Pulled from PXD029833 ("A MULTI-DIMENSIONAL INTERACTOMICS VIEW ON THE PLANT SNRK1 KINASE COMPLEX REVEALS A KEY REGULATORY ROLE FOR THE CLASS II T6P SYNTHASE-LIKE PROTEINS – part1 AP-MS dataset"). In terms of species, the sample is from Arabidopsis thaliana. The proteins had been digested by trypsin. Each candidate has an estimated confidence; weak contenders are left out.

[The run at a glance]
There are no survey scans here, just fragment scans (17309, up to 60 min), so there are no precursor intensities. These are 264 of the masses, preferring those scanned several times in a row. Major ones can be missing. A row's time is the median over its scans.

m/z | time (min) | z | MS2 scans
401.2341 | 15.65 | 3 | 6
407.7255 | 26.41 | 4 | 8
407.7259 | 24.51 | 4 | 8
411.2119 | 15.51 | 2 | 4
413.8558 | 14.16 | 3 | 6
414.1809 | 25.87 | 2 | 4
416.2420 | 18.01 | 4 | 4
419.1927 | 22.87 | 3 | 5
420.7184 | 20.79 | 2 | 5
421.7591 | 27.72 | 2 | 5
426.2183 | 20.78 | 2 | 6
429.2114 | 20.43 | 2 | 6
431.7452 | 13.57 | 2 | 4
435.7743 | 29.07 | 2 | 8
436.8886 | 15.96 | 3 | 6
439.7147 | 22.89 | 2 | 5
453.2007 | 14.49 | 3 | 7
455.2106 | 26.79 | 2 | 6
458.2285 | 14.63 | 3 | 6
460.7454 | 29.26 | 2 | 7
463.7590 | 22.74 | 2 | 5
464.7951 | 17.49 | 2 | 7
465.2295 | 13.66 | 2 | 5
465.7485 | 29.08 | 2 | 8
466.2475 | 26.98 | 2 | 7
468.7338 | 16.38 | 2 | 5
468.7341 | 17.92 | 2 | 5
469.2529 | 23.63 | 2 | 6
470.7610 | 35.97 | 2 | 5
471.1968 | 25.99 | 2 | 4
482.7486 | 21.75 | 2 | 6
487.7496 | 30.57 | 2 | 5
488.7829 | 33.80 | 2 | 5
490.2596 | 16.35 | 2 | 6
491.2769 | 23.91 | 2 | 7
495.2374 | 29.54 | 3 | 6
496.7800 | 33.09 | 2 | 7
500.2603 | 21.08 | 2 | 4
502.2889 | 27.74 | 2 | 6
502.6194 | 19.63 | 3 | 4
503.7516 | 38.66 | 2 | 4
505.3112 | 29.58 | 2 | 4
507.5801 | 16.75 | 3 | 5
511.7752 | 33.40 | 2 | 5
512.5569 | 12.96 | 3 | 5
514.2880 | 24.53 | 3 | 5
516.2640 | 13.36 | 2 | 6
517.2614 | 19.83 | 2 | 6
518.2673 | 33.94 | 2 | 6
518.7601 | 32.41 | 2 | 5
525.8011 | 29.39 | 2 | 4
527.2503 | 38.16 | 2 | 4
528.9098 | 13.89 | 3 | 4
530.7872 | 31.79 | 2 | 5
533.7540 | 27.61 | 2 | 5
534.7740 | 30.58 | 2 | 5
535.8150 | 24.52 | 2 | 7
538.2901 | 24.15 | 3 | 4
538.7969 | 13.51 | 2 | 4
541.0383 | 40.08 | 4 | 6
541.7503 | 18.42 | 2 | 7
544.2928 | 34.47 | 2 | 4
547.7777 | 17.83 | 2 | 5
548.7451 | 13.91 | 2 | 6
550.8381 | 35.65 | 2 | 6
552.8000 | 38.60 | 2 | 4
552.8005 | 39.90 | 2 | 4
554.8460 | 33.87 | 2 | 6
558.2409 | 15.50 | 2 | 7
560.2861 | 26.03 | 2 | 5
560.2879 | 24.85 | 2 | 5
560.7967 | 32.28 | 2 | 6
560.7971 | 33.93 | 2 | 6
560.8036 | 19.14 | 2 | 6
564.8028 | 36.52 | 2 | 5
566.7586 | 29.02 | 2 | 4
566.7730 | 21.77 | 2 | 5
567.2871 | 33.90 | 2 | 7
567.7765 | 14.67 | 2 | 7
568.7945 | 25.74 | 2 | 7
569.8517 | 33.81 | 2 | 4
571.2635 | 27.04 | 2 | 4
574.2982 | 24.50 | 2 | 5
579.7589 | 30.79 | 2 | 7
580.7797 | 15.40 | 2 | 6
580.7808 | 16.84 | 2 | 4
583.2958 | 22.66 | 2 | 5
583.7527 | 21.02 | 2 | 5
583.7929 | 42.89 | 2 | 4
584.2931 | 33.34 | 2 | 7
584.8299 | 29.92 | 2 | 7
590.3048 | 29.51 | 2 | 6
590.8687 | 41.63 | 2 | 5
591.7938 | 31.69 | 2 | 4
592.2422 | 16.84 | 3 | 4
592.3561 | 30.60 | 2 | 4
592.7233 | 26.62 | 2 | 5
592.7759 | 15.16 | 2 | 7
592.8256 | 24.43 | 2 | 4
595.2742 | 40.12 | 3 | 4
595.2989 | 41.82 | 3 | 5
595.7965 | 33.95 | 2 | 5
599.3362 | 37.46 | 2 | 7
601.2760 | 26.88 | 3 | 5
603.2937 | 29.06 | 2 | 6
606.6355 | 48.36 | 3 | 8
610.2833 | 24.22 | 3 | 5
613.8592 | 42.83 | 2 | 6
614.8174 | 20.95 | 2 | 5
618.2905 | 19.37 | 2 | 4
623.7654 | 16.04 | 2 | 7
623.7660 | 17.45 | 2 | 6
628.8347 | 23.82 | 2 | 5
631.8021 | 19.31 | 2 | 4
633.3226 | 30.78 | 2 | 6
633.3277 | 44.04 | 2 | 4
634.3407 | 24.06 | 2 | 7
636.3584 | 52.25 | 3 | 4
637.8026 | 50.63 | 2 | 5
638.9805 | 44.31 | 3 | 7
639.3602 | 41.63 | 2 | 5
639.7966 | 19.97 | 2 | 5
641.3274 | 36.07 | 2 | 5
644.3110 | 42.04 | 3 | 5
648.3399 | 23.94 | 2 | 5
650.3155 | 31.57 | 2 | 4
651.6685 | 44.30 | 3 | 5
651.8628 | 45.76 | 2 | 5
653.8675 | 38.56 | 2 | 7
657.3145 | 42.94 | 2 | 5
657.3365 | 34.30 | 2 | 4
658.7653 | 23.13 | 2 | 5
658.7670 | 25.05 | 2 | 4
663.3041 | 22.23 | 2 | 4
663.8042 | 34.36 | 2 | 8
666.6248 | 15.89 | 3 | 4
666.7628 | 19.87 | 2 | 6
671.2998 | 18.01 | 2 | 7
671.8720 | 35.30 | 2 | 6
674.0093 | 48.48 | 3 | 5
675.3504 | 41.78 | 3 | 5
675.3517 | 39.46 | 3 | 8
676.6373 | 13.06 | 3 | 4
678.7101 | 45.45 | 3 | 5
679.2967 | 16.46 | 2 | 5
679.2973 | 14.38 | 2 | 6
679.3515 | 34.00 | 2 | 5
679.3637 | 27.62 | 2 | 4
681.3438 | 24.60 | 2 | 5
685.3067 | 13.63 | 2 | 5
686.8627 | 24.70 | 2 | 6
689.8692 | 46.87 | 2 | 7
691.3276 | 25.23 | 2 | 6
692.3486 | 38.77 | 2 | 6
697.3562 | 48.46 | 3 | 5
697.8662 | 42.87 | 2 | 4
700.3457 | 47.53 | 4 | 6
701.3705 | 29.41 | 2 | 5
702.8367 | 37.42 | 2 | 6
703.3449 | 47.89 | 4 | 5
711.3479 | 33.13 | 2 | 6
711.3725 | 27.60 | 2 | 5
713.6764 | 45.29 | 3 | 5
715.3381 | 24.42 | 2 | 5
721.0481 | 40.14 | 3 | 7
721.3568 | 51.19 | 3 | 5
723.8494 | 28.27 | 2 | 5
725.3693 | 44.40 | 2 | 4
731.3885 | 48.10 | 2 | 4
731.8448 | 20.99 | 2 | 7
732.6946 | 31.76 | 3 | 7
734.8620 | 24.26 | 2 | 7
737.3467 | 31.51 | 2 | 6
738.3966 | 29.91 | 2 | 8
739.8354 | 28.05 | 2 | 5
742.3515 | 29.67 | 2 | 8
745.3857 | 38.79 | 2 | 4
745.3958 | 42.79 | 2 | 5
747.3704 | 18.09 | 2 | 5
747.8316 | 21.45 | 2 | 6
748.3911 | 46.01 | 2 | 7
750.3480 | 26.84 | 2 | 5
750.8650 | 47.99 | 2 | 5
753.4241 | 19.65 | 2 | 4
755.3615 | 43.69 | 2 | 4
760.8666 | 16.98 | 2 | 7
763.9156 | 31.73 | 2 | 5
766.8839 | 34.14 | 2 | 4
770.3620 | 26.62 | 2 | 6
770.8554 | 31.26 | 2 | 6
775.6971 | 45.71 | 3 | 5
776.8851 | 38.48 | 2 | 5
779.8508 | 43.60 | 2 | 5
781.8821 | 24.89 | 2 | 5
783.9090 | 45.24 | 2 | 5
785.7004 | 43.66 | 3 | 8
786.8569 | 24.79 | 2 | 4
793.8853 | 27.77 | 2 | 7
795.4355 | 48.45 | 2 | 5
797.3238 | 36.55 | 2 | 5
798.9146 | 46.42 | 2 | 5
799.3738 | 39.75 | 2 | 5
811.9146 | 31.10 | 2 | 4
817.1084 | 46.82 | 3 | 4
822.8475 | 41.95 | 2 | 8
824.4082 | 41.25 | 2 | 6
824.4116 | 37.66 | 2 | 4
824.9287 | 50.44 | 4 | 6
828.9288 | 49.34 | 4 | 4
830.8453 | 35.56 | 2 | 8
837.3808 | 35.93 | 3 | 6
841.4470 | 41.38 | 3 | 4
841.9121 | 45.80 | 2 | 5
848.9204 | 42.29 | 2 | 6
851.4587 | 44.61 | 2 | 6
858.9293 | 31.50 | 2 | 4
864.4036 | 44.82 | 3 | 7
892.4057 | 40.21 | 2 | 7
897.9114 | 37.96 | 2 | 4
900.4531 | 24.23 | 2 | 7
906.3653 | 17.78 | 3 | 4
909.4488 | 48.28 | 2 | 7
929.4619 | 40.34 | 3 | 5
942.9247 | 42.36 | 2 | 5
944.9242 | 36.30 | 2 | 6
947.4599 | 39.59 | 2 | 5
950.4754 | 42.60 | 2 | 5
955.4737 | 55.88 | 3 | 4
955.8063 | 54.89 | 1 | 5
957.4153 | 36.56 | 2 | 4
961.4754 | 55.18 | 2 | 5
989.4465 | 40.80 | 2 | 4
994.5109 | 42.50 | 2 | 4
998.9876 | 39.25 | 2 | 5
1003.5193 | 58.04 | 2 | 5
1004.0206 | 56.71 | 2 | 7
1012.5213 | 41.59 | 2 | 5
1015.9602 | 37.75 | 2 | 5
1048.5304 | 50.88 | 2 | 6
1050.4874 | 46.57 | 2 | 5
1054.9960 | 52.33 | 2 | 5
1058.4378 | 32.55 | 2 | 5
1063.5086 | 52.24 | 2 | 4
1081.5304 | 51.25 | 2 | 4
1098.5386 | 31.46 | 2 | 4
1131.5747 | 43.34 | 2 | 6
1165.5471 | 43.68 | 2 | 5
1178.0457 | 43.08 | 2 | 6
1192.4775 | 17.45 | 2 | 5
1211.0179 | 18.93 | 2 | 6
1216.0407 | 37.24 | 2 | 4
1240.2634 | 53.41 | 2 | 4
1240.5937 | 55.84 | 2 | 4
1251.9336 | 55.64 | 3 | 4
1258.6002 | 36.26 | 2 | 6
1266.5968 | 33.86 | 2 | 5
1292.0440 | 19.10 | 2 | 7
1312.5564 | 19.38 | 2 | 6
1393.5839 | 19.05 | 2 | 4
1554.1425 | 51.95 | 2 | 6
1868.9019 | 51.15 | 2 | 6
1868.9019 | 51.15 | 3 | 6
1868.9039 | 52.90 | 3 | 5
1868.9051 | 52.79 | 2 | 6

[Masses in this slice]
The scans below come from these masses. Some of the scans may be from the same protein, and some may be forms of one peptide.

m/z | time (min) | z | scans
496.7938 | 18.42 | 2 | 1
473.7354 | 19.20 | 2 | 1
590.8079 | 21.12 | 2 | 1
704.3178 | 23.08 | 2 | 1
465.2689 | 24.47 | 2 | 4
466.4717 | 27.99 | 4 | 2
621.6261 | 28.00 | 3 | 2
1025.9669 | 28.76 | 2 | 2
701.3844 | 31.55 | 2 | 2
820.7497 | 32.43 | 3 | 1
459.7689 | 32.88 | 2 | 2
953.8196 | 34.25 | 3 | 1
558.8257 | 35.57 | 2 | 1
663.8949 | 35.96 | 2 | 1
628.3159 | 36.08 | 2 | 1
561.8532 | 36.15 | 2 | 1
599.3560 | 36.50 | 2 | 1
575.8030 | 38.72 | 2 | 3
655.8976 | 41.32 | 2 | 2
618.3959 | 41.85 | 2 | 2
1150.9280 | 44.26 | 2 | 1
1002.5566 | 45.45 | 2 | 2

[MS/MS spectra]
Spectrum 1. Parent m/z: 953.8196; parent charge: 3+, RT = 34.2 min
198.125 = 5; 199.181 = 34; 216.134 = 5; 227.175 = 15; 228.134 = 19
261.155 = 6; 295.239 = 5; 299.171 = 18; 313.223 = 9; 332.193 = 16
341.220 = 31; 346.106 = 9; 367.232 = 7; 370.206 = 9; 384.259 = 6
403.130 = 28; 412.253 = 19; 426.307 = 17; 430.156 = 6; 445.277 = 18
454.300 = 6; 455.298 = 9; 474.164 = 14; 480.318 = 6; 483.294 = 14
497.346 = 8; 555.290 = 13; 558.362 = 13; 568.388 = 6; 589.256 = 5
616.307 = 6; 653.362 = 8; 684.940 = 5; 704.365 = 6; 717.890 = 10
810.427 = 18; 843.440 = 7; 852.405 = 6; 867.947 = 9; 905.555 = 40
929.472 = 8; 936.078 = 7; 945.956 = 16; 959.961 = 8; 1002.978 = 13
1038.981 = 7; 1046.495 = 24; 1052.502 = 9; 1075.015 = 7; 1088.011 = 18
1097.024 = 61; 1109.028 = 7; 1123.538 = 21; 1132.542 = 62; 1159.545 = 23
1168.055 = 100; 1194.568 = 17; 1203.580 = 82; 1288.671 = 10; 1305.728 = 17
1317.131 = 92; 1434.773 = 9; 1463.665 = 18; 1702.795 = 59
Interpreted peaks: y5 555.290 | y9 929.472 | y15 1702.795 | y18²⁺ +SSK 1002.978 | y19²⁺ +S 1046.495 | y20²⁺ +T 1097.024 | y21²⁺ +A 1132.542 | y22²⁺ +A 1168.055 | y23²⁺ +A 1203.580 | y26²⁺ +GGL 1317.131 | b2 +LL 227.175 | b4 +GG 341.220 | b5 +L 454.300 | y3-H2O 299.171 | y21-H2O²⁺ 1123.538 | y22-NH3²⁺ 1159.545 | y23-H2O²⁺ 1194.568 | b22-NH3²⁺ 1088.011 | a2 199.181 | a4 313.223 | a5 426.307 | internal-SK-H2O 198.125 | internal-SK 216.134 | internal-QV 228.134
Ranking:
1. LLGGLAAATSSSKPEYQQQSSSLHTQVA - 90%
Protein: Probable alpha,alpha-trehalose-phosphate synthase [UDP-forming] 9 (TPS9, Q9LRA7)

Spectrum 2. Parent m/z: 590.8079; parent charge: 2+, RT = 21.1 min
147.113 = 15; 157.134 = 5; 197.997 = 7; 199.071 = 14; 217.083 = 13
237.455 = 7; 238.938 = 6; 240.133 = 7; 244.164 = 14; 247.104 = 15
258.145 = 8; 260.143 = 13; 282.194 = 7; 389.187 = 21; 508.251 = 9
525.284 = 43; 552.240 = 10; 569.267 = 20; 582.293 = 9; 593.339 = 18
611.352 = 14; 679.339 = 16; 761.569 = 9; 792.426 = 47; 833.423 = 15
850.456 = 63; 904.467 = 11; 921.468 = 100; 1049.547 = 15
Interpreted peaks: y1 +K 147.113 | y5 679.339 | y6 +I 792.426 | y7 +E 921.468 | y8²⁺ +K 525.284 | b2 +MK 260.143 | b3 +E 389.187 | precursor-NH3²⁺ 582.293 | internal-KE-H2O 240.133 | internal-KE 258.145
Ranking:
1. MKEIQEQFK - 99%
Protein: Probable alpha,alpha-trehalose-phosphate synthase [UDP-forming] 9 (TPS9, Q9LRA7)

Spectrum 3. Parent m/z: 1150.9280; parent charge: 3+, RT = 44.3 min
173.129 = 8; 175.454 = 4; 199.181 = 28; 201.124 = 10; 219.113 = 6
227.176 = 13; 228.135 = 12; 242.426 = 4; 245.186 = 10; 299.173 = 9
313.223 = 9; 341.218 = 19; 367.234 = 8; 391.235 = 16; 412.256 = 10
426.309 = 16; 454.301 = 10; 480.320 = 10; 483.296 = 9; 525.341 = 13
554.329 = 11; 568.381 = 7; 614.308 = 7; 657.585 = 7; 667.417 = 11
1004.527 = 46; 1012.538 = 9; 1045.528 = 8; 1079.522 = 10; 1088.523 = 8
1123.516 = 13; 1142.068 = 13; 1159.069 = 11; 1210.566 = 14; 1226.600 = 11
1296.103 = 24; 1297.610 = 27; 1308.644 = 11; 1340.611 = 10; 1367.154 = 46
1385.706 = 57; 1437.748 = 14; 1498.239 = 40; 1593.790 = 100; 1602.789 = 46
Interpreted peaks: y2 +II 245.186 | y28²⁺ 1498.239 | b2 +LL 227.176 | b4 +GG 341.218 | b5 +L 454.301 | b6 +A 525.341 | b8 +AA 667.417 | b27²⁺ 1385.706 | b31²⁺ 1602.789 | b31-H2O²⁺ 1593.790 | a2 199.181 | a4 313.223 | a5 426.309 | internal-SL-CO 173.129 | internal-SL 201.124 | internal-AF 219.113 | internal-QV 228.135 | internal-QVA 299.173
Ranking:
1. LLGGLAAATSSSKPEYQQQSSSLHTQVAFESII as its M+2 isotope - 60%
Protein: Probable alpha,alpha-trehalose-phosphate synthase [UDP-forming] 9 (TPS9, Q9LRA7), if the peptide is right

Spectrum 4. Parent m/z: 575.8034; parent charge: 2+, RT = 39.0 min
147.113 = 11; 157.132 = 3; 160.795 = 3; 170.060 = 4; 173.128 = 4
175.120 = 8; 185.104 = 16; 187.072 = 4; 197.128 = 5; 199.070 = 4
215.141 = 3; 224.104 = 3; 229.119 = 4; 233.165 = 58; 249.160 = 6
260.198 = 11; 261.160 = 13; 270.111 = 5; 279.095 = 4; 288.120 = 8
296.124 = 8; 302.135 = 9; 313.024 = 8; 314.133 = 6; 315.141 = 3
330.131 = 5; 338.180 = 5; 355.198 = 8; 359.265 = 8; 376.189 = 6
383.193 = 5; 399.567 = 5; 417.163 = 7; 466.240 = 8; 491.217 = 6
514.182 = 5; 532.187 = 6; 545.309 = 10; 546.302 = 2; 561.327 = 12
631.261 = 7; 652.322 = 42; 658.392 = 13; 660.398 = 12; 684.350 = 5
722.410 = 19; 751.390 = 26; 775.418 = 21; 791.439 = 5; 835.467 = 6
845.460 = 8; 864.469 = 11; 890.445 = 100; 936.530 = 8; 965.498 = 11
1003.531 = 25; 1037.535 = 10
Interpreted peaks: y1 +K 147.113 | y2 +L 260.198 | y3 +V 359.265 | y5 +SD 561.327 | y6 +V 660.398 | y7 +D 775.418 | y8 +D 890.445 | y9 +L 1003.531 | b2 +FL 261.160 | b3 +D 376.189 | b4 +D 491.217 | a2 233.165 | internal-LD 229.119 | internal-DVS 302.135 | internal-DDV 330.131 | internal-DDVS 417.163
Ranking:
1. FLDDVSDVLK - 99%
Protein: Probable alpha,alpha-trehalose-phosphate synthase [UDP-forming] 9 (TPS9, Q9LRA7)

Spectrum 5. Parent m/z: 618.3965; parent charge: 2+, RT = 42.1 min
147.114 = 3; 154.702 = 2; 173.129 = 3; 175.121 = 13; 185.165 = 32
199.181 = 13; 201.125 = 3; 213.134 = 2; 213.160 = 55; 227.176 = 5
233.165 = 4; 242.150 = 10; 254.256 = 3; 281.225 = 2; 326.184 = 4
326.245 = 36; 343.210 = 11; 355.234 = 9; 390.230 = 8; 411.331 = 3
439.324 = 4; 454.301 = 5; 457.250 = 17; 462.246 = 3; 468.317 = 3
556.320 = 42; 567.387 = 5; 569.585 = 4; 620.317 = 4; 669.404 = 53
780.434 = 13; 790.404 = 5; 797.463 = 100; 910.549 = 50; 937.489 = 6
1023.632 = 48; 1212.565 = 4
Interpreted peaks: y1 +R 175.121 | y3 +PA 343.210 | y4 +N 457.250 | y5 +V 556.320 | y6 +I 669.404 | y7 +Q 797.463 | y8 +I 910.549 | y9 +L 1023.632 | b2 +IV 213.160 | b3 +L 326.245 | b4 +I 439.324 | b5 +Q 567.387 | y3-NH3 326.184 | y7-NH3 780.434 | a2 185.165 | a4 411.331 | internal-LI-CO 199.181 | internal-LI 227.176 | internal-IQ 242.150 | internal-LIQ 355.234 | internal-VLIQ 454.301 | internal-LIQI 468.317
Ranking:
1. IVLIQIVNPAR - 50%
2. LVLIQIVNPAR - 50%
Protein: Probable alpha,alpha-trehalose-phosphate synthase [UDP-forming] 9 (TPS9, Q9LRA7) (or a close relative)

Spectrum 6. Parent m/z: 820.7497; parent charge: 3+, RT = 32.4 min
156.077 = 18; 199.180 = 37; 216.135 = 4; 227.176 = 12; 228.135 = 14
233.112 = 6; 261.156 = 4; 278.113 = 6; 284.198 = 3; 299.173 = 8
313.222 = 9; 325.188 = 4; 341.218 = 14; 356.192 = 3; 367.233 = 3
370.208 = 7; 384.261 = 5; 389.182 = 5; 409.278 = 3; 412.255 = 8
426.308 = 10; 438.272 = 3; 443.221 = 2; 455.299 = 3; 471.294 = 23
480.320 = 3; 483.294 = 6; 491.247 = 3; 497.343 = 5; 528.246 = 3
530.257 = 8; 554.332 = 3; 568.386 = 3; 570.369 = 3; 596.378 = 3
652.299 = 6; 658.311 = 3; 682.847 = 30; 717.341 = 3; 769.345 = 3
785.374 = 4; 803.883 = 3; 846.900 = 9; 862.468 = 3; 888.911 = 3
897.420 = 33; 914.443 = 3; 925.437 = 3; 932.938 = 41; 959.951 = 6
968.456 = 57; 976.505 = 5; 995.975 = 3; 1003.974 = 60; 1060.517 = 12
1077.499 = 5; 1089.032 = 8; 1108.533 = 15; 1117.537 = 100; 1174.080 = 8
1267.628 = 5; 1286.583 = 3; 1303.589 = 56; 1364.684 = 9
Relative to scan 1, the neutral mass is about 399.21 Da lighter. Recurring here: that scan's b2 and b4. Shifted by that mass, divided by the ion's charge: scan 1's y5 to 156.077 (y1 here), y9 to 530.257 (y5 here), y15 to 1303.589 (y11 here), y19²⁺ to 846.900 (y15²⁺ here), y20²⁺ to 897.420 (y16²⁺ here).
Interpreted peaks: y1 +H 156.077 | y3 +SL 356.192 | y4 +S 443.221 | y5 +S 530.257 | y6 +Q 658.311 | y9 +YQQ 1077.499 | y11 +PE 1303.589 | y11²⁺ 652.299 | y15²⁺ 846.900 | y16²⁺ +T 897.420 | y17²⁺ +A 932.938 | y18²⁺ +A 968.456 | y19²⁺ +A 1003.974 | y20²⁺ +L 1060.517 | y21²⁺ +G 1089.032 | y22²⁺ +G 1117.537 | y23²⁺ +L 1174.080 | b2 +LL 227.176 | b3 +G 284.198 | b4 +G 341.218 | b7 +LAA 596.378 | y7-NH3 769.345 | y16-NH3²⁺ 888.911 | y18-NH3²⁺ 959.951 | y22-H2O²⁺ 1108.533 | a2 199.180 | a4 313.222 | a7 568.386 | internal-SK 216.135 | internal-LGG 228.135 | internal-GGLA 299.173
Ranking:
1. LLGGLAAATSSSKPEYQQQSSSLH - 99%
Protein: Probable alpha,alpha-trehalose-phosphate synthase [UDP-forming] 9 (TPS9, Q9LRA7)

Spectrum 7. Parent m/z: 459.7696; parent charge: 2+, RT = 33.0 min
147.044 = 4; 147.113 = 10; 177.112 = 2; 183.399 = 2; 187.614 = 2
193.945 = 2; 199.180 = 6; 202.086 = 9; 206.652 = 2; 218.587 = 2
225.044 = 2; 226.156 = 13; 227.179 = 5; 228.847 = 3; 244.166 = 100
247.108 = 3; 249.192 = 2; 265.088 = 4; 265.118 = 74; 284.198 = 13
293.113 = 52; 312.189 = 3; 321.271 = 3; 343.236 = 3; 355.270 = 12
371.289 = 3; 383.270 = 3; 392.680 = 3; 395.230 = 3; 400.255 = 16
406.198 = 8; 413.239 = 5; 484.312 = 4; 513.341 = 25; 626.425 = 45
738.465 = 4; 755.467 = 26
Interpreted peaks: y1 +K 147.113 | y2 +P 244.166 | y3 +V 343.236 | y4 +G 400.255 | y5 +L 513.341 | y6 +I 626.425 | y7 +E 755.467 | b2 +YE 293.113 | b3 +I 406.198 | y2-H2O 226.156 | a2 265.118 | internal-ILG 284.198 | internal-EILG 413.239
Ranking:
1. YEILGVPK - 99%
Protein: Chaperone protein dnaJ 3 (ATJ3, Q94AW8) (or a close relative)

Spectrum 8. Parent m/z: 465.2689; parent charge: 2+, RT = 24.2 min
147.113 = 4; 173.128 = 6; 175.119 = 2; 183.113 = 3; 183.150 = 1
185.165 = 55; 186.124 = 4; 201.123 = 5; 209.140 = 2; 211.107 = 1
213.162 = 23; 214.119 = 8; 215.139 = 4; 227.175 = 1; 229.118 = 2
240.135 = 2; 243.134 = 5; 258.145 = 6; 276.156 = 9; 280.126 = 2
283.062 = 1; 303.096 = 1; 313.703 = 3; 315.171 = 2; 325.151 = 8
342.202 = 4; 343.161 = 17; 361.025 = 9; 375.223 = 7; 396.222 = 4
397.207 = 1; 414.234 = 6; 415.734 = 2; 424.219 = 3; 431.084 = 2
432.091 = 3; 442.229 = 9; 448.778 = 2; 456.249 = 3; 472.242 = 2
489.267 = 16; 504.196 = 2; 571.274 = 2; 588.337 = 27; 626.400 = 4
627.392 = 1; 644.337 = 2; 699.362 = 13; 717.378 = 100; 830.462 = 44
Interpreted peaks: y1 +K 147.113 | y2 +E 276.156 | y3 +V 375.223 | y4 +N 489.267 | y5 +V 588.337 | y6 +E 717.378 | y7 +L 830.462 | y7²⁺ 415.734 | b2 +VL 213.162 | b3 +E 342.202 | y2-H2O 258.145 | y4-NH3 472.242 | y6-H2O 699.362 | a2 185.165 | internal-VN-CO 186.124 | internal-EV-CO 201.123 | internal-EV-H2O 211.107 | internal-VN 214.119 | internal-LE-CO 215.139 | internal-EV 229.118 | internal-LE 243.134 | internal-EVN-H2O 325.151 | internal-EVN 343.161 | internal-EVNV 442.229 | internal-LEVN 456.249
Ranking:
1. VLEVNVEK - 99%
Protein: Chaperone protein dnaJ 3 (ATJ3, Q94AW8) (or a close relative)

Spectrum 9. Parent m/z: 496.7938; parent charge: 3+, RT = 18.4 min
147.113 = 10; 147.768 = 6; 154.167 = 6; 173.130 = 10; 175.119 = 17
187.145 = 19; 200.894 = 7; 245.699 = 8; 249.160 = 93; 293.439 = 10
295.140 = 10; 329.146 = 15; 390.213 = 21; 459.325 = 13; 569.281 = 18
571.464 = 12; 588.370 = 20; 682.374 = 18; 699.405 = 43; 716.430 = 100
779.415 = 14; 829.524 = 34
Interpreted peaks: none
Ranking: unassigned

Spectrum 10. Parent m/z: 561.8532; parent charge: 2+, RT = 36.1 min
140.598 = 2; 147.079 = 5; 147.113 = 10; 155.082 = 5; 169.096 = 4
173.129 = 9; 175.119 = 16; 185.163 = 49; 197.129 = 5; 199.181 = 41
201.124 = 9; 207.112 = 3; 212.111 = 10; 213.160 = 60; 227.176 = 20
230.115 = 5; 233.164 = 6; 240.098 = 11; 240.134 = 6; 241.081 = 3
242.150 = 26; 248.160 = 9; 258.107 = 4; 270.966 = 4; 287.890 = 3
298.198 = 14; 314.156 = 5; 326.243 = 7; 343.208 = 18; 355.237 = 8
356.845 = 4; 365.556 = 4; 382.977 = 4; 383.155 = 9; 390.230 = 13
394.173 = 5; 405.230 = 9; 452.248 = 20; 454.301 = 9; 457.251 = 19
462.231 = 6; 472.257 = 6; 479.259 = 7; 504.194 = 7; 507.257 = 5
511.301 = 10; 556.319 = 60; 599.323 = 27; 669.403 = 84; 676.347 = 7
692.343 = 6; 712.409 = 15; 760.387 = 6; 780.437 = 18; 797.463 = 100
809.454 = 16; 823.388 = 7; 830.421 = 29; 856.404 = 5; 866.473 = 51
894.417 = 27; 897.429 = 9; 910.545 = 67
Interpreted peaks: y1 +R 175.119 | y3 +PA 343.208 | y4 +N 457.251 | y5 +V 556.319 | y6 +I 669.403 | y7 +Q 797.463 | y8 +I 910.545 | b2 +VL 213.160 | b3 +I 326.243 | b4 +Q 454.301 | y7-NH3 780.437 | a2 185.163 | internal-PA 169.096 | internal-LI-CO 199.181 | internal-LI 227.176 | internal-IQ 242.150
Ranking:
1. VLIQIVNPAR - 99%
Protein: Probable alpha,alpha-trehalose-phosphate synthase [UDP-forming] 9 (TPS9, Q9LRA7) (or a close relative)

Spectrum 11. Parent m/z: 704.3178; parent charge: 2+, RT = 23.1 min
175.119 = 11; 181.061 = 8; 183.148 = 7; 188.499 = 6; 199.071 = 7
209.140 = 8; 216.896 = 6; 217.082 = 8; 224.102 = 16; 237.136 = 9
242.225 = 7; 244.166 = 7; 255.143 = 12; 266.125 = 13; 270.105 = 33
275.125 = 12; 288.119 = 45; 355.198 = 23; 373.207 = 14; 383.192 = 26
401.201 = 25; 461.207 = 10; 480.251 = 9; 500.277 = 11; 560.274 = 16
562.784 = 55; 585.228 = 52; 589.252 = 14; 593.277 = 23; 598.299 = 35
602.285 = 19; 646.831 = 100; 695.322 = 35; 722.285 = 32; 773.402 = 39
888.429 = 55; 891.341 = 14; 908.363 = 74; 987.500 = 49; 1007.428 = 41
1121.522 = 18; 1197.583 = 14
Interpreted peaks: y5 585.228 | y6 +H 722.285 | y7 +W 908.363 | y8 +V 1007.428 | b2 +ES 217.082 | b3 +A 288.119 | b4 +L 401.201 | b5 +V 500.277 | b10²⁺ 602.285 | y7-NH3 891.341 | b2-H2O 199.071 | b3-H2O 270.105 | b4-H2O 383.192 | b10-H2O²⁺ 593.277 | a4 373.207 | precursor-H2O²⁺ 695.322 | internal-HQ 266.125 | internal-HH 275.125 | internal-WHH 461.207 | internal-VWHH 560.274
Ranking:
1. ESALVWHHQDAD - 99%
Protein: Probable alpha,alpha-trehalose-phosphate synthase [UDP-forming] 9 (TPS9, Q9LRA7) (or a close relative)

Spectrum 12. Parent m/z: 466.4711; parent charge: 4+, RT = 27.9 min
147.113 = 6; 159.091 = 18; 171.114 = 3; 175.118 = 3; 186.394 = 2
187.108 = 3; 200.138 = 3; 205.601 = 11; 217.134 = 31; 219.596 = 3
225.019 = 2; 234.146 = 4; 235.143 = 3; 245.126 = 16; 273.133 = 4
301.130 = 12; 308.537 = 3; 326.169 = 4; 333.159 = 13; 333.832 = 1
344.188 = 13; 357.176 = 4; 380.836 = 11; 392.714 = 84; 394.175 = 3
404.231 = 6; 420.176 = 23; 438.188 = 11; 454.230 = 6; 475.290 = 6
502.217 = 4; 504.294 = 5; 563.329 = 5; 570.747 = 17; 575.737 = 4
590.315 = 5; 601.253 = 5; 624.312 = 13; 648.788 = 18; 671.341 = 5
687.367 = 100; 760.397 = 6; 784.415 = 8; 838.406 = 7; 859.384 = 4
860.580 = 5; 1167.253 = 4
Interpreted peaks: y1 +K 147.113 | y3 +WA 404.231 | y5 +GY 624.312 | y7 +DV 838.406 | y12⁴⁺ 357.176 | b2 +HY 301.130 | b3 +H 438.188 | b3²⁺ 219.596 | b4 +Y 601.253 | b6²⁺ +VS 394.175 | b9²⁺ +THD 570.747 | b9³⁺ 380.836 | b11²⁺ +VG 648.788 | y2-H2O 200.138 | b3-H2O 420.176 | a2 273.133 | immonium W 159.091
Ranking:
1. HYHYVSTHDVGYWAK - 99%
Protein: Probable alpha,alpha-trehalose-phosphate synthase [UDP-forming] 9 (TPS9, Q9LRA7)

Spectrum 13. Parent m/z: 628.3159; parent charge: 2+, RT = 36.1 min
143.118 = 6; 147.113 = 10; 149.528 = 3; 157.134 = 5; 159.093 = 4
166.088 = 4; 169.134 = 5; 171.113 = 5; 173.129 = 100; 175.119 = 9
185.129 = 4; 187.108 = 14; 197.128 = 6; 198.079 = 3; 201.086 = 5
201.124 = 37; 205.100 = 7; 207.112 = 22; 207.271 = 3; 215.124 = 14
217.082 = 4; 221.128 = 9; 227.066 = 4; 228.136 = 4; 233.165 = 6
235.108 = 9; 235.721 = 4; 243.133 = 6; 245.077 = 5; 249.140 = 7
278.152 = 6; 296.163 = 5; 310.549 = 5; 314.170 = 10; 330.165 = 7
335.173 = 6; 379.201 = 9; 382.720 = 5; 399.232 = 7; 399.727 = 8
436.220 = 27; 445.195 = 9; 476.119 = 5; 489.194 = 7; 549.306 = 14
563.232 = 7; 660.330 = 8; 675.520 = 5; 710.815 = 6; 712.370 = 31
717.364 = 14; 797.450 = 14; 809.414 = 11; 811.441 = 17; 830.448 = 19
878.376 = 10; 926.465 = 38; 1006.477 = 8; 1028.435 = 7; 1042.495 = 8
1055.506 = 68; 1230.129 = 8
Interpreted peaks: y1 +K 147.113 | y2 +M 278.152 | y3 +T 379.201 | y4 +G 436.220 | y5 +L 549.306 | y6 +Y 712.370 | y7 +V 811.441 | y8 +D 926.465 | y9 +E 1055.506 | b2 +SL 201.124 | b3 +E 330.165 | b4 +D 445.195 | a2 173.129 | internal-LG-CO 143.118 | internal-LG 171.113 | internal-ED-CO 217.082 | internal-ED-H2O 227.066 | internal-LE 243.133 | internal-ED 245.077
Ranking:
1. SLEDVYLGTMK - 99%
Protein: Chaperone protein dnaJ 3 (ATJ3, Q94AW8)

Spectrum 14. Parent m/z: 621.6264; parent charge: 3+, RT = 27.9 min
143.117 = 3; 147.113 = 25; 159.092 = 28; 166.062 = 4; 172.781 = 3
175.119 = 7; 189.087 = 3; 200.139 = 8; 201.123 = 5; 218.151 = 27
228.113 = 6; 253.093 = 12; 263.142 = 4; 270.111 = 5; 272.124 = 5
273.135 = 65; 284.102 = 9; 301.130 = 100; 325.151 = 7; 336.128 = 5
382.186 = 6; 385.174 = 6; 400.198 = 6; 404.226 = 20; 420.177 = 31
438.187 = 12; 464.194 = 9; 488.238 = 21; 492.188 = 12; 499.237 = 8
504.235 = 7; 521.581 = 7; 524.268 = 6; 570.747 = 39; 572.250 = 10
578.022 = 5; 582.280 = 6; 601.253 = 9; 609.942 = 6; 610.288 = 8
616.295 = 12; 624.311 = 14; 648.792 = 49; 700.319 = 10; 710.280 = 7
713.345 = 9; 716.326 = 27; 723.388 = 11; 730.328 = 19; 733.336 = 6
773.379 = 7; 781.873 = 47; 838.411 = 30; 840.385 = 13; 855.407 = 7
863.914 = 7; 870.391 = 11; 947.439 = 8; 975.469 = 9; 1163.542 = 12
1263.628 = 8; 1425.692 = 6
Same neutral mass as scan 12, at another charge and at about the same time. Shared peaks include that scan's b3, b4, b9²⁺, b11²⁺, y1, y3, y5 and y7.
Interpreted peaks: y1 +K 147.113 | y2 +A 218.151 | y3 +W 404.226 | y5 +GY 624.311 | y6 +V 723.388 | y7 +D 838.411 | y8 +H 975.469 | y8²⁺ 488.238 | y10 +ST 1163.542 | y10²⁺ 582.280 | y12 +YV 1425.692 | y12²⁺ 713.345 | y13²⁺ +H 781.873 | b2 +HY 301.130 | b3 +H 438.187 | b4 +Y 601.253 | b5 +V 700.319 | b9²⁺ 570.747 | b11²⁺ +VG 648.792 | b12²⁺ +Y 730.328 | y2-H2O 200.139 | y2-NH3 201.123 | b3-H2O 420.177 | b6-H2O²⁺ 385.174 | b7-H2O 870.391 | b8-H2O²⁺ 504.235 | a2 273.135 | internal-ST 189.087 | internal-HD 253.093 | internal-YV 263.142 | internal-DVG 272.124 | internal-HYV 400.198 | internal-YHY 464.194 | immonium W 159.092
Ranking:
1. HYHYVSTHDVGYWAK - 99%
Protein: Probable alpha,alpha-trehalose-phosphate synthase [UDP-forming] 9 (TPS9, Q9LRA7)

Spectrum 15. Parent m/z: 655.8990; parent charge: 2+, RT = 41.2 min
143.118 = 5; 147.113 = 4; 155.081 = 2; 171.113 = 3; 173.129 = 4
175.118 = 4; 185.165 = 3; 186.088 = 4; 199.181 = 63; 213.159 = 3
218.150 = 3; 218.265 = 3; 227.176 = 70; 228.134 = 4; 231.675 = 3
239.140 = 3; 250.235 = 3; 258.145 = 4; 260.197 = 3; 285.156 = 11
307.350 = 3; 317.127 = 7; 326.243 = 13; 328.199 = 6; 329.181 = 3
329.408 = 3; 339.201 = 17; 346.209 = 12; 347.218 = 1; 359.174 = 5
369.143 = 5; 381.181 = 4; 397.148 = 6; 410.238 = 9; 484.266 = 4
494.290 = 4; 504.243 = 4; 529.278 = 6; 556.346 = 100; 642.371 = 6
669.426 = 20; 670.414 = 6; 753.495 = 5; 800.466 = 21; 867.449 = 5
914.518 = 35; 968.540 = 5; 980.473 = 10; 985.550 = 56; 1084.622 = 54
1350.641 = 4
Interpreted peaks: y1 +K 147.113 | y2 +A 218.150 | y3 +Q 346.209 | y5 +PL 556.346 | y6 +L 669.426 | y7 +M 800.466 | y8 +N 914.518 | y9 +A 985.550 | y10 +V 1084.622 | b2 +II 227.176 | b3 +V 326.243 | b6 +ANM 642.371 | y3-H2O 328.199 | y3-NH3 329.181 | a2 199.181 | internal-VA-CO 143.118 | internal-VA 171.113 | internal-IV-CO 185.165 | internal-AN 186.088 | internal-IV 213.159 | internal-VAN 285.156 | internal-ANM 317.127 | internal-PLQ 339.201 | internal-NML 359.174 | internal-PLQA 410.238
Ranking:
1. IIVANMLPLQAK - 99%
Protein: Probable alpha,alpha-trehalose-phosphate synthase [UDP-forming] 9 (TPS9, Q9LRA7)

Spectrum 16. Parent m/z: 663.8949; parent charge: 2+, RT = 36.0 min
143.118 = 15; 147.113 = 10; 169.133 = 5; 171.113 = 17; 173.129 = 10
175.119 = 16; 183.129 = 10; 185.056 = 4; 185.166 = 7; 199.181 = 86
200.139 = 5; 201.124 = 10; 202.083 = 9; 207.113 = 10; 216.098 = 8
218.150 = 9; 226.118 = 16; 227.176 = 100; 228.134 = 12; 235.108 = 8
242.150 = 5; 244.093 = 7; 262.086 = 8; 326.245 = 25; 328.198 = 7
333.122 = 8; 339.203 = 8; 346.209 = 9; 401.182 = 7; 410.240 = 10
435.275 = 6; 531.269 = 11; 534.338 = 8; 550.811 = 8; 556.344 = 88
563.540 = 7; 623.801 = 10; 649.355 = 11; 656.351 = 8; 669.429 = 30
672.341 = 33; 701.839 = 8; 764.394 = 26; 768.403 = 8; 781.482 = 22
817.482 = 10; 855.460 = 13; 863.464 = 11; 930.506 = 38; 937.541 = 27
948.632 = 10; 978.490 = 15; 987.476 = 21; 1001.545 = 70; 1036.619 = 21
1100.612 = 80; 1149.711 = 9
Against scan 15, this peptide measures about 15.99 Da heavier. The peaks in common include scan 15's b2, b3, y1, y2, y3, y5 and y6. Moved by the same mass: scan 15's y8 to 930.506, y9 to 1001.545, y10 to 1100.612.
Interpreted peaks: y1 +K 147.113 | y2 +A 218.150 | y3 +Q 346.209 | y5 +PL 556.344 | y6 +L 669.429 | y8 +NM[+15.9949] 930.506 | y9 +A 1001.545 | y10 +V 1100.612 | y10²⁺ 550.811 | b2 +II 227.176 | b3 +V 326.245 | y2-H2O 200.139 | y2-NH3 201.124 | y3-H2O 328.198 | y9-CH4SO 937.541 | y10-CH4SO 1036.619 | a2 199.181 | internal-VA-CO 143.118 | internal-VA 171.113 | internal-LQ 242.150 | internal-NM[+15.9949] 262.086 | internal-ANM[+15.9949] 333.122 | internal-PLQ 339.203 | internal-PLQA 410.240
Ranking:
1. IIVANM[+15.9949]LPLQAK - 99%
Protein: Probable alpha,alpha-trehalose-phosphate synthase [UDP-forming] 9 (TPS9, Q9LRA7)

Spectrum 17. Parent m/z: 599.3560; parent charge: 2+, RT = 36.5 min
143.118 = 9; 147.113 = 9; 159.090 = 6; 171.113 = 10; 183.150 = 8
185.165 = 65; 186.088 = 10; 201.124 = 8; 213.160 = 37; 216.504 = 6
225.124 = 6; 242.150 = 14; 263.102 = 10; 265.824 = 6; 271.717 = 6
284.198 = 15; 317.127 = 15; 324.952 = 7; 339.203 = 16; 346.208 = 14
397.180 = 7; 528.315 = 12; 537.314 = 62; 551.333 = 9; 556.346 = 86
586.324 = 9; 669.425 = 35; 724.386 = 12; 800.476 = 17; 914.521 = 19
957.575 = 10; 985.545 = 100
Against scan 15, the neutral mass is about 113.09 Da lighter. Recurring here: scan 15's y1, y3, y5, y6, y7, y8 and y9. Moved by the same mass: scan 15's b3 to 213.160 (b2 here).
Interpreted peaks: y1 +K 147.113 | y3 +QA 346.208 | y5 +PL 556.346 | y6 +L 669.425 | y7 +M 800.476 | y8 +N 914.521 | y9 +A 985.545 | b2 +IV 213.160 | b3 +A 284.198 | y2-NH3 201.124 | a2 185.165 | internal-VA-CO 143.118 | internal-VA 171.113 | internal-AN 186.088 | internal-LQ 242.150 | internal-ANM 317.127 | internal-PLQ 339.203
Ranking:
1. IVANMLPLQAK - 99%
Protein: Probable alpha,alpha-trehalose-phosphate synthase [UDP-forming] 9 (TPS9, Q9LRA7)

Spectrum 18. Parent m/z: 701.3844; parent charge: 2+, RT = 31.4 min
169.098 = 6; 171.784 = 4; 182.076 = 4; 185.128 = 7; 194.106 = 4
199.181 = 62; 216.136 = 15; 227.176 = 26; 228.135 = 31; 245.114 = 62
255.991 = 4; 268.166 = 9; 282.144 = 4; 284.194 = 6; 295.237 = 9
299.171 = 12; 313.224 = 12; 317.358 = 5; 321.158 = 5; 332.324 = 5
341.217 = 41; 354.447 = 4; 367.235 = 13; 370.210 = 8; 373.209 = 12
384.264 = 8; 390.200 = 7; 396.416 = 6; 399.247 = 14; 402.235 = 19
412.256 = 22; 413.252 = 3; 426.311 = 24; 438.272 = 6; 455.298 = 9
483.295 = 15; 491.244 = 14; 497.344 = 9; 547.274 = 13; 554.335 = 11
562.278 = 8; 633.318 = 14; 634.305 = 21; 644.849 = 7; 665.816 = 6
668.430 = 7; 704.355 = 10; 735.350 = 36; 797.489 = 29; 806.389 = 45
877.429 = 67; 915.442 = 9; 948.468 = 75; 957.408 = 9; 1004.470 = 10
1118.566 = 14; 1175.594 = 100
Against scan 6, the neutral mass is about 1058.47 Da lighter. Shared peaks include that scan's b2, b3 and b4. Moved by the same mass: that scan's y11 to 245.114 (y2 here).
Interpreted peaks: y2 +PE 245.114 | y3 +K 373.209 | y5 +SS 547.274 | y6 +S 634.305 | y7 +T 735.350 | y8 +A 806.389 | y9 +A 877.429 | y10 +A 948.468 | y12 +GL 1118.566 | y13 +G 1175.594 | b2 +LL 227.176 | b3 +G 284.194 | b4 +G 341.217 | a2 199.181 | a4 313.224 | internal-LA 185.128 | internal-SK 216.136 | internal-LGG 228.135 | internal-GGLA 299.171 | internal-SSSK 390.200
Ranking:
1. LLGGLAAATSSSKPE - 99%
Protein: Probable alpha,alpha-trehalose-phosphate synthase [UDP-forming] 9 (TPS9, Q9LRA7)

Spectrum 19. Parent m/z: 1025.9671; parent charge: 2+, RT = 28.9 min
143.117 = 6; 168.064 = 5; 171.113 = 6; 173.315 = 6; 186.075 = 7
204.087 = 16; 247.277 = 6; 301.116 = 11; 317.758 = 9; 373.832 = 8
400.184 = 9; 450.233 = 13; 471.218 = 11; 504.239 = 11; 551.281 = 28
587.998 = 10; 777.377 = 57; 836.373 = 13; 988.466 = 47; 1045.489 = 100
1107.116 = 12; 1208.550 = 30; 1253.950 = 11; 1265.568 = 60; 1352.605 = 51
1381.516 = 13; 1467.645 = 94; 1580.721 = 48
Interpreted peaks: y4 450.233 | y5 +T 551.281 | y7 +PE 777.377 | y9 +PN 988.466 | y10 +G 1045.489 | y11 +Y 1208.550 | y12 +G 1265.568 | y13 +S 1352.605 | y14 +D 1467.645 | y15 +L 1580.721 | b2 +AV 171.113 | b4 +ND 400.184 | b5 +A 471.218 | a2 143.117 | internal-NDA 301.116
Ranking:
1. AVNDALDSGYGPNPETTSSR - 99%
Protein: Ubiquinone biosynthesis monooxygenase COQ6, mitochondrial (COQ6, A0A5S9XFA2)

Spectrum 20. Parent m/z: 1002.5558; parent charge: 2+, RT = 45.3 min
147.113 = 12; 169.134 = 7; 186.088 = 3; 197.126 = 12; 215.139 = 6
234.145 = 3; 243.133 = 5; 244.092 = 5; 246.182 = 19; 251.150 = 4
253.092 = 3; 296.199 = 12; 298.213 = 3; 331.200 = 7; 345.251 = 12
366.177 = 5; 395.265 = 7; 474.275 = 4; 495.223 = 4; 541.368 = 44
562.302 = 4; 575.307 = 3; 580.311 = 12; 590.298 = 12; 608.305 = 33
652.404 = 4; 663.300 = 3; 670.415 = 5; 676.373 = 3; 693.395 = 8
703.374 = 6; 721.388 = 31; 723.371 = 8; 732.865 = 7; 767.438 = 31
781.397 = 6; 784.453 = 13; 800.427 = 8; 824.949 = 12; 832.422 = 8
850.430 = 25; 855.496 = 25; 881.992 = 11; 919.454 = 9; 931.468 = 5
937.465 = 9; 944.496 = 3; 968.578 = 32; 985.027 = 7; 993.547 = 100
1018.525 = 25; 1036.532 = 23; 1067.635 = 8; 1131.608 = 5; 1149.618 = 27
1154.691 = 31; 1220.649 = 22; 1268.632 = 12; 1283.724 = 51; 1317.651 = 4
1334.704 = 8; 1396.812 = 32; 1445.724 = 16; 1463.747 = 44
Interpreted peaks: y1 +K 147.113 | y2 +V 246.182 | y3 +V 345.251 | y5 +PV 541.368 | y6 +E 670.415 | y7 +N 784.453 | y8 +A 855.496 | y9 +L 968.578 | y11 +SV 1154.691 | y12 +E 1283.724 | y13 +L 1396.812 | y14²⁺ +H 767.438 | y15²⁺ +D 824.949 | b2 +EL 243.133 | b5 +LDH 608.305 | b6 +L 721.388 | b7 +E 850.430 | b8 +S 937.465 | b9 +V 1036.532 | b10 +L 1149.618 | b10²⁺ 575.307 | b11 +A 1220.649 | b12 +N 1334.704 | b13 +E 1463.747 | y6-H2O 652.404 | b5-H2O 590.298 | b6-H2O 703.374 | b7-H2O 832.422 | b8-H2O 919.454 | b9-H2O 1018.525 | b10-H2O 1131.608 | b13-H2O 1445.724 | b13-H2O²⁺ 723.371 | a2 215.139 | a5 580.311 | a6 693.395 | precursor-H2O²⁺ 993.547 | internal-AN 186.088 | internal-NE 244.092 | internal-HL 251.150 | internal-DH 253.092 | internal-PVV 296.199 | internal-VVV 298.213 | internal-LDH 366.177 | internal-PVVV 395.265 | internal-DHLE 495.223
Ranking:
1. ELLDHLESVLANEPVVVK - 99%
Protein: Probable alpha,alpha-trehalose-phosphate synthase [UDP-forming] 9 (TPS9, Q9LRA7)

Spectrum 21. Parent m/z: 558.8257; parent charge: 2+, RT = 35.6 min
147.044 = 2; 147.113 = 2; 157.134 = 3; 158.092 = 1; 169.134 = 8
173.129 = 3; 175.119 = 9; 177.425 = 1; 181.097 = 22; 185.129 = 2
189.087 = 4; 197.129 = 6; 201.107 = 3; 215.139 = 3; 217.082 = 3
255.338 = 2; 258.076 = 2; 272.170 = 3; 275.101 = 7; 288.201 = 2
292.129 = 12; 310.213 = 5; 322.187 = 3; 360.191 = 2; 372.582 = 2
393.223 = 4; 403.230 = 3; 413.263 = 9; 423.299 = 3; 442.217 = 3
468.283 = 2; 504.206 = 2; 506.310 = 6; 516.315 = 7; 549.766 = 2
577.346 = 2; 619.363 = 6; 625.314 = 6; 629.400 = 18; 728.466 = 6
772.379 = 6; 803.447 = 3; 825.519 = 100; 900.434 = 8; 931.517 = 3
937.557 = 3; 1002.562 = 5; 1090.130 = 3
Interpreted peaks: y1 +R 175.119 | y3 +ID 403.230 | y4 +L 516.315 | y5 +I 629.400 | y6 +V 728.466 | y7 +P 825.519 | y7²⁺ 413.263 | b2 +YQ 292.129 | y1-NH3 158.092 | y8-H2O²⁺ 468.283 | b2-NH3 275.101 | internal-PV-CO 169.134 | internal-PV 197.129 | internal-PVI 310.213 | internal-PVIL 423.299
Ranking:
1. YQPVILIDR - 99%
Protein: Probable alpha,alpha-trehalose-phosphate synthase [UDP-forming] 9 (TPS9, Q9LRA7)

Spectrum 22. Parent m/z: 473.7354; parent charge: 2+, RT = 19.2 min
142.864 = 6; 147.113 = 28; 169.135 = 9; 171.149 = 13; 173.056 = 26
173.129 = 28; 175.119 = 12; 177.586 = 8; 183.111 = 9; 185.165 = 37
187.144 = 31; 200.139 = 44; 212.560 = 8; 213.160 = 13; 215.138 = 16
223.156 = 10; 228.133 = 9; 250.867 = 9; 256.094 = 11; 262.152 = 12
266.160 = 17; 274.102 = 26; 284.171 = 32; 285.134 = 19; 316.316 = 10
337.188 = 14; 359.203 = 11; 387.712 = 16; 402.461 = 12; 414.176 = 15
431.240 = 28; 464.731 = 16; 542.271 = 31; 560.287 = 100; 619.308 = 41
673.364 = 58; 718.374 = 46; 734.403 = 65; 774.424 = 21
Interpreted peaks: y1 +K 147.113 | y2 +H 284.171 | y3 +F 431.240 | y4 +E 560.287 | y5 +L 673.364 | y5²⁺ 337.188 | y6 +T 774.424 | y6²⁺ 387.712 | b2 +GD 173.056 | b3 +T 274.102 | y2-H2O 266.160 | y4-H2O 542.271 | b3-H2O 256.094 | precursor-H2O²⁺ 464.731 | internal-TL-CO 187.144 | internal-TL 215.138 | internal-FH 285.134 | internal-EFH 414.176
Ranking:
1. GDTLEFHK - 99%
Protein: CBL-interacting serine/threonine-protein kinase 26 (CIPK26, Q84VQ3) (or a close relative)

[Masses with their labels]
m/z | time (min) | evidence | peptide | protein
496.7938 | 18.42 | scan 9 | not assigned | -
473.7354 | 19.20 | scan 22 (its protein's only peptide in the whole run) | GDTLEFHK | CIPK26 (or a close relative) (rests on one peptide)
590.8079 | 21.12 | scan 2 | MKEIQEQFK | TPS9
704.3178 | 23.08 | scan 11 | ESALVWHHQDAD | TPS9 (or a close relative)
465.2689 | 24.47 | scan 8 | VLEVNVEK | ATJ3 (or a close relative)
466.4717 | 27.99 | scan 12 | HYHYVSTHDVGYWAK | TPS9
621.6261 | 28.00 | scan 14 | HYHYVSTHDVGYWAK | TPS9
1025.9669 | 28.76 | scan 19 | AVNDALDSGYGPNPETTSSR | COQ6
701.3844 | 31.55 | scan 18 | LLGGLAAATSSSKPE | TPS9
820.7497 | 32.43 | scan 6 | LLGGLAAATSSSKPEYQQQSSSLH | TPS9
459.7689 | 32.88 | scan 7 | YEILGVPK | ATJ3 (or a close relative)
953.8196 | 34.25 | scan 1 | LLGGLAAATSSSKPEYQQQSSSLHTQVA | TPS9
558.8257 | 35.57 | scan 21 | YQPVILIDR | TPS9
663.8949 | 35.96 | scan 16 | IIVANM[+15.9949]LPLQAK | TPS9
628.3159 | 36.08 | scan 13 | SLEDVYLGTMK | ATJ3
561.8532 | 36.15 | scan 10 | VLIQIVNPAR | TPS9 (or a close relative)
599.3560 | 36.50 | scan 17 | IVANMLPLQAK | TPS9
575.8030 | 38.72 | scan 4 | FLDDVSDVLK | TPS9
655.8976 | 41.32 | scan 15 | IIVANMLPLQAK | TPS9
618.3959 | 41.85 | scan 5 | IVLIQIVNPAR (I or L uncertain) | TPS9 (or a close relative)
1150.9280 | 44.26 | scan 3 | LLGGLAAATSSSKPEYQQQSSSLHTQVAFESII as its M+2 isotope (uncertain) | TPS9, if the peptide is right
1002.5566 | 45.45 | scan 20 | ELLDHLESVLANEPVVVK | TPS9

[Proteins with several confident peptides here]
- Scans 1, 2, 4, 5, 6, 10, 11, 12, 14, 15, 16, 17, 18, 20 and 21: 13 peptides of Probable alpha,alpha-trehalose-phosphate synthase [UDP-forming] 9 (TPS9, Q9LRA7). These scans cover residues 62-73, 324-332, 370-380, 409-417, 524-538, 705-716, 726-743 and 825-862 of its 867 residues. 3 of the peptides could also come from a close relative. Scan 3 may belong here too.
- Scans 7, 8 and 13: 3 peptides of Chaperone protein dnaJ 3 (ATJ3, Q94AW8). These scans cover residues 16-23, 128-138 and 221-228 of its 420 residues. 2 of the peptides could also come from a close relative.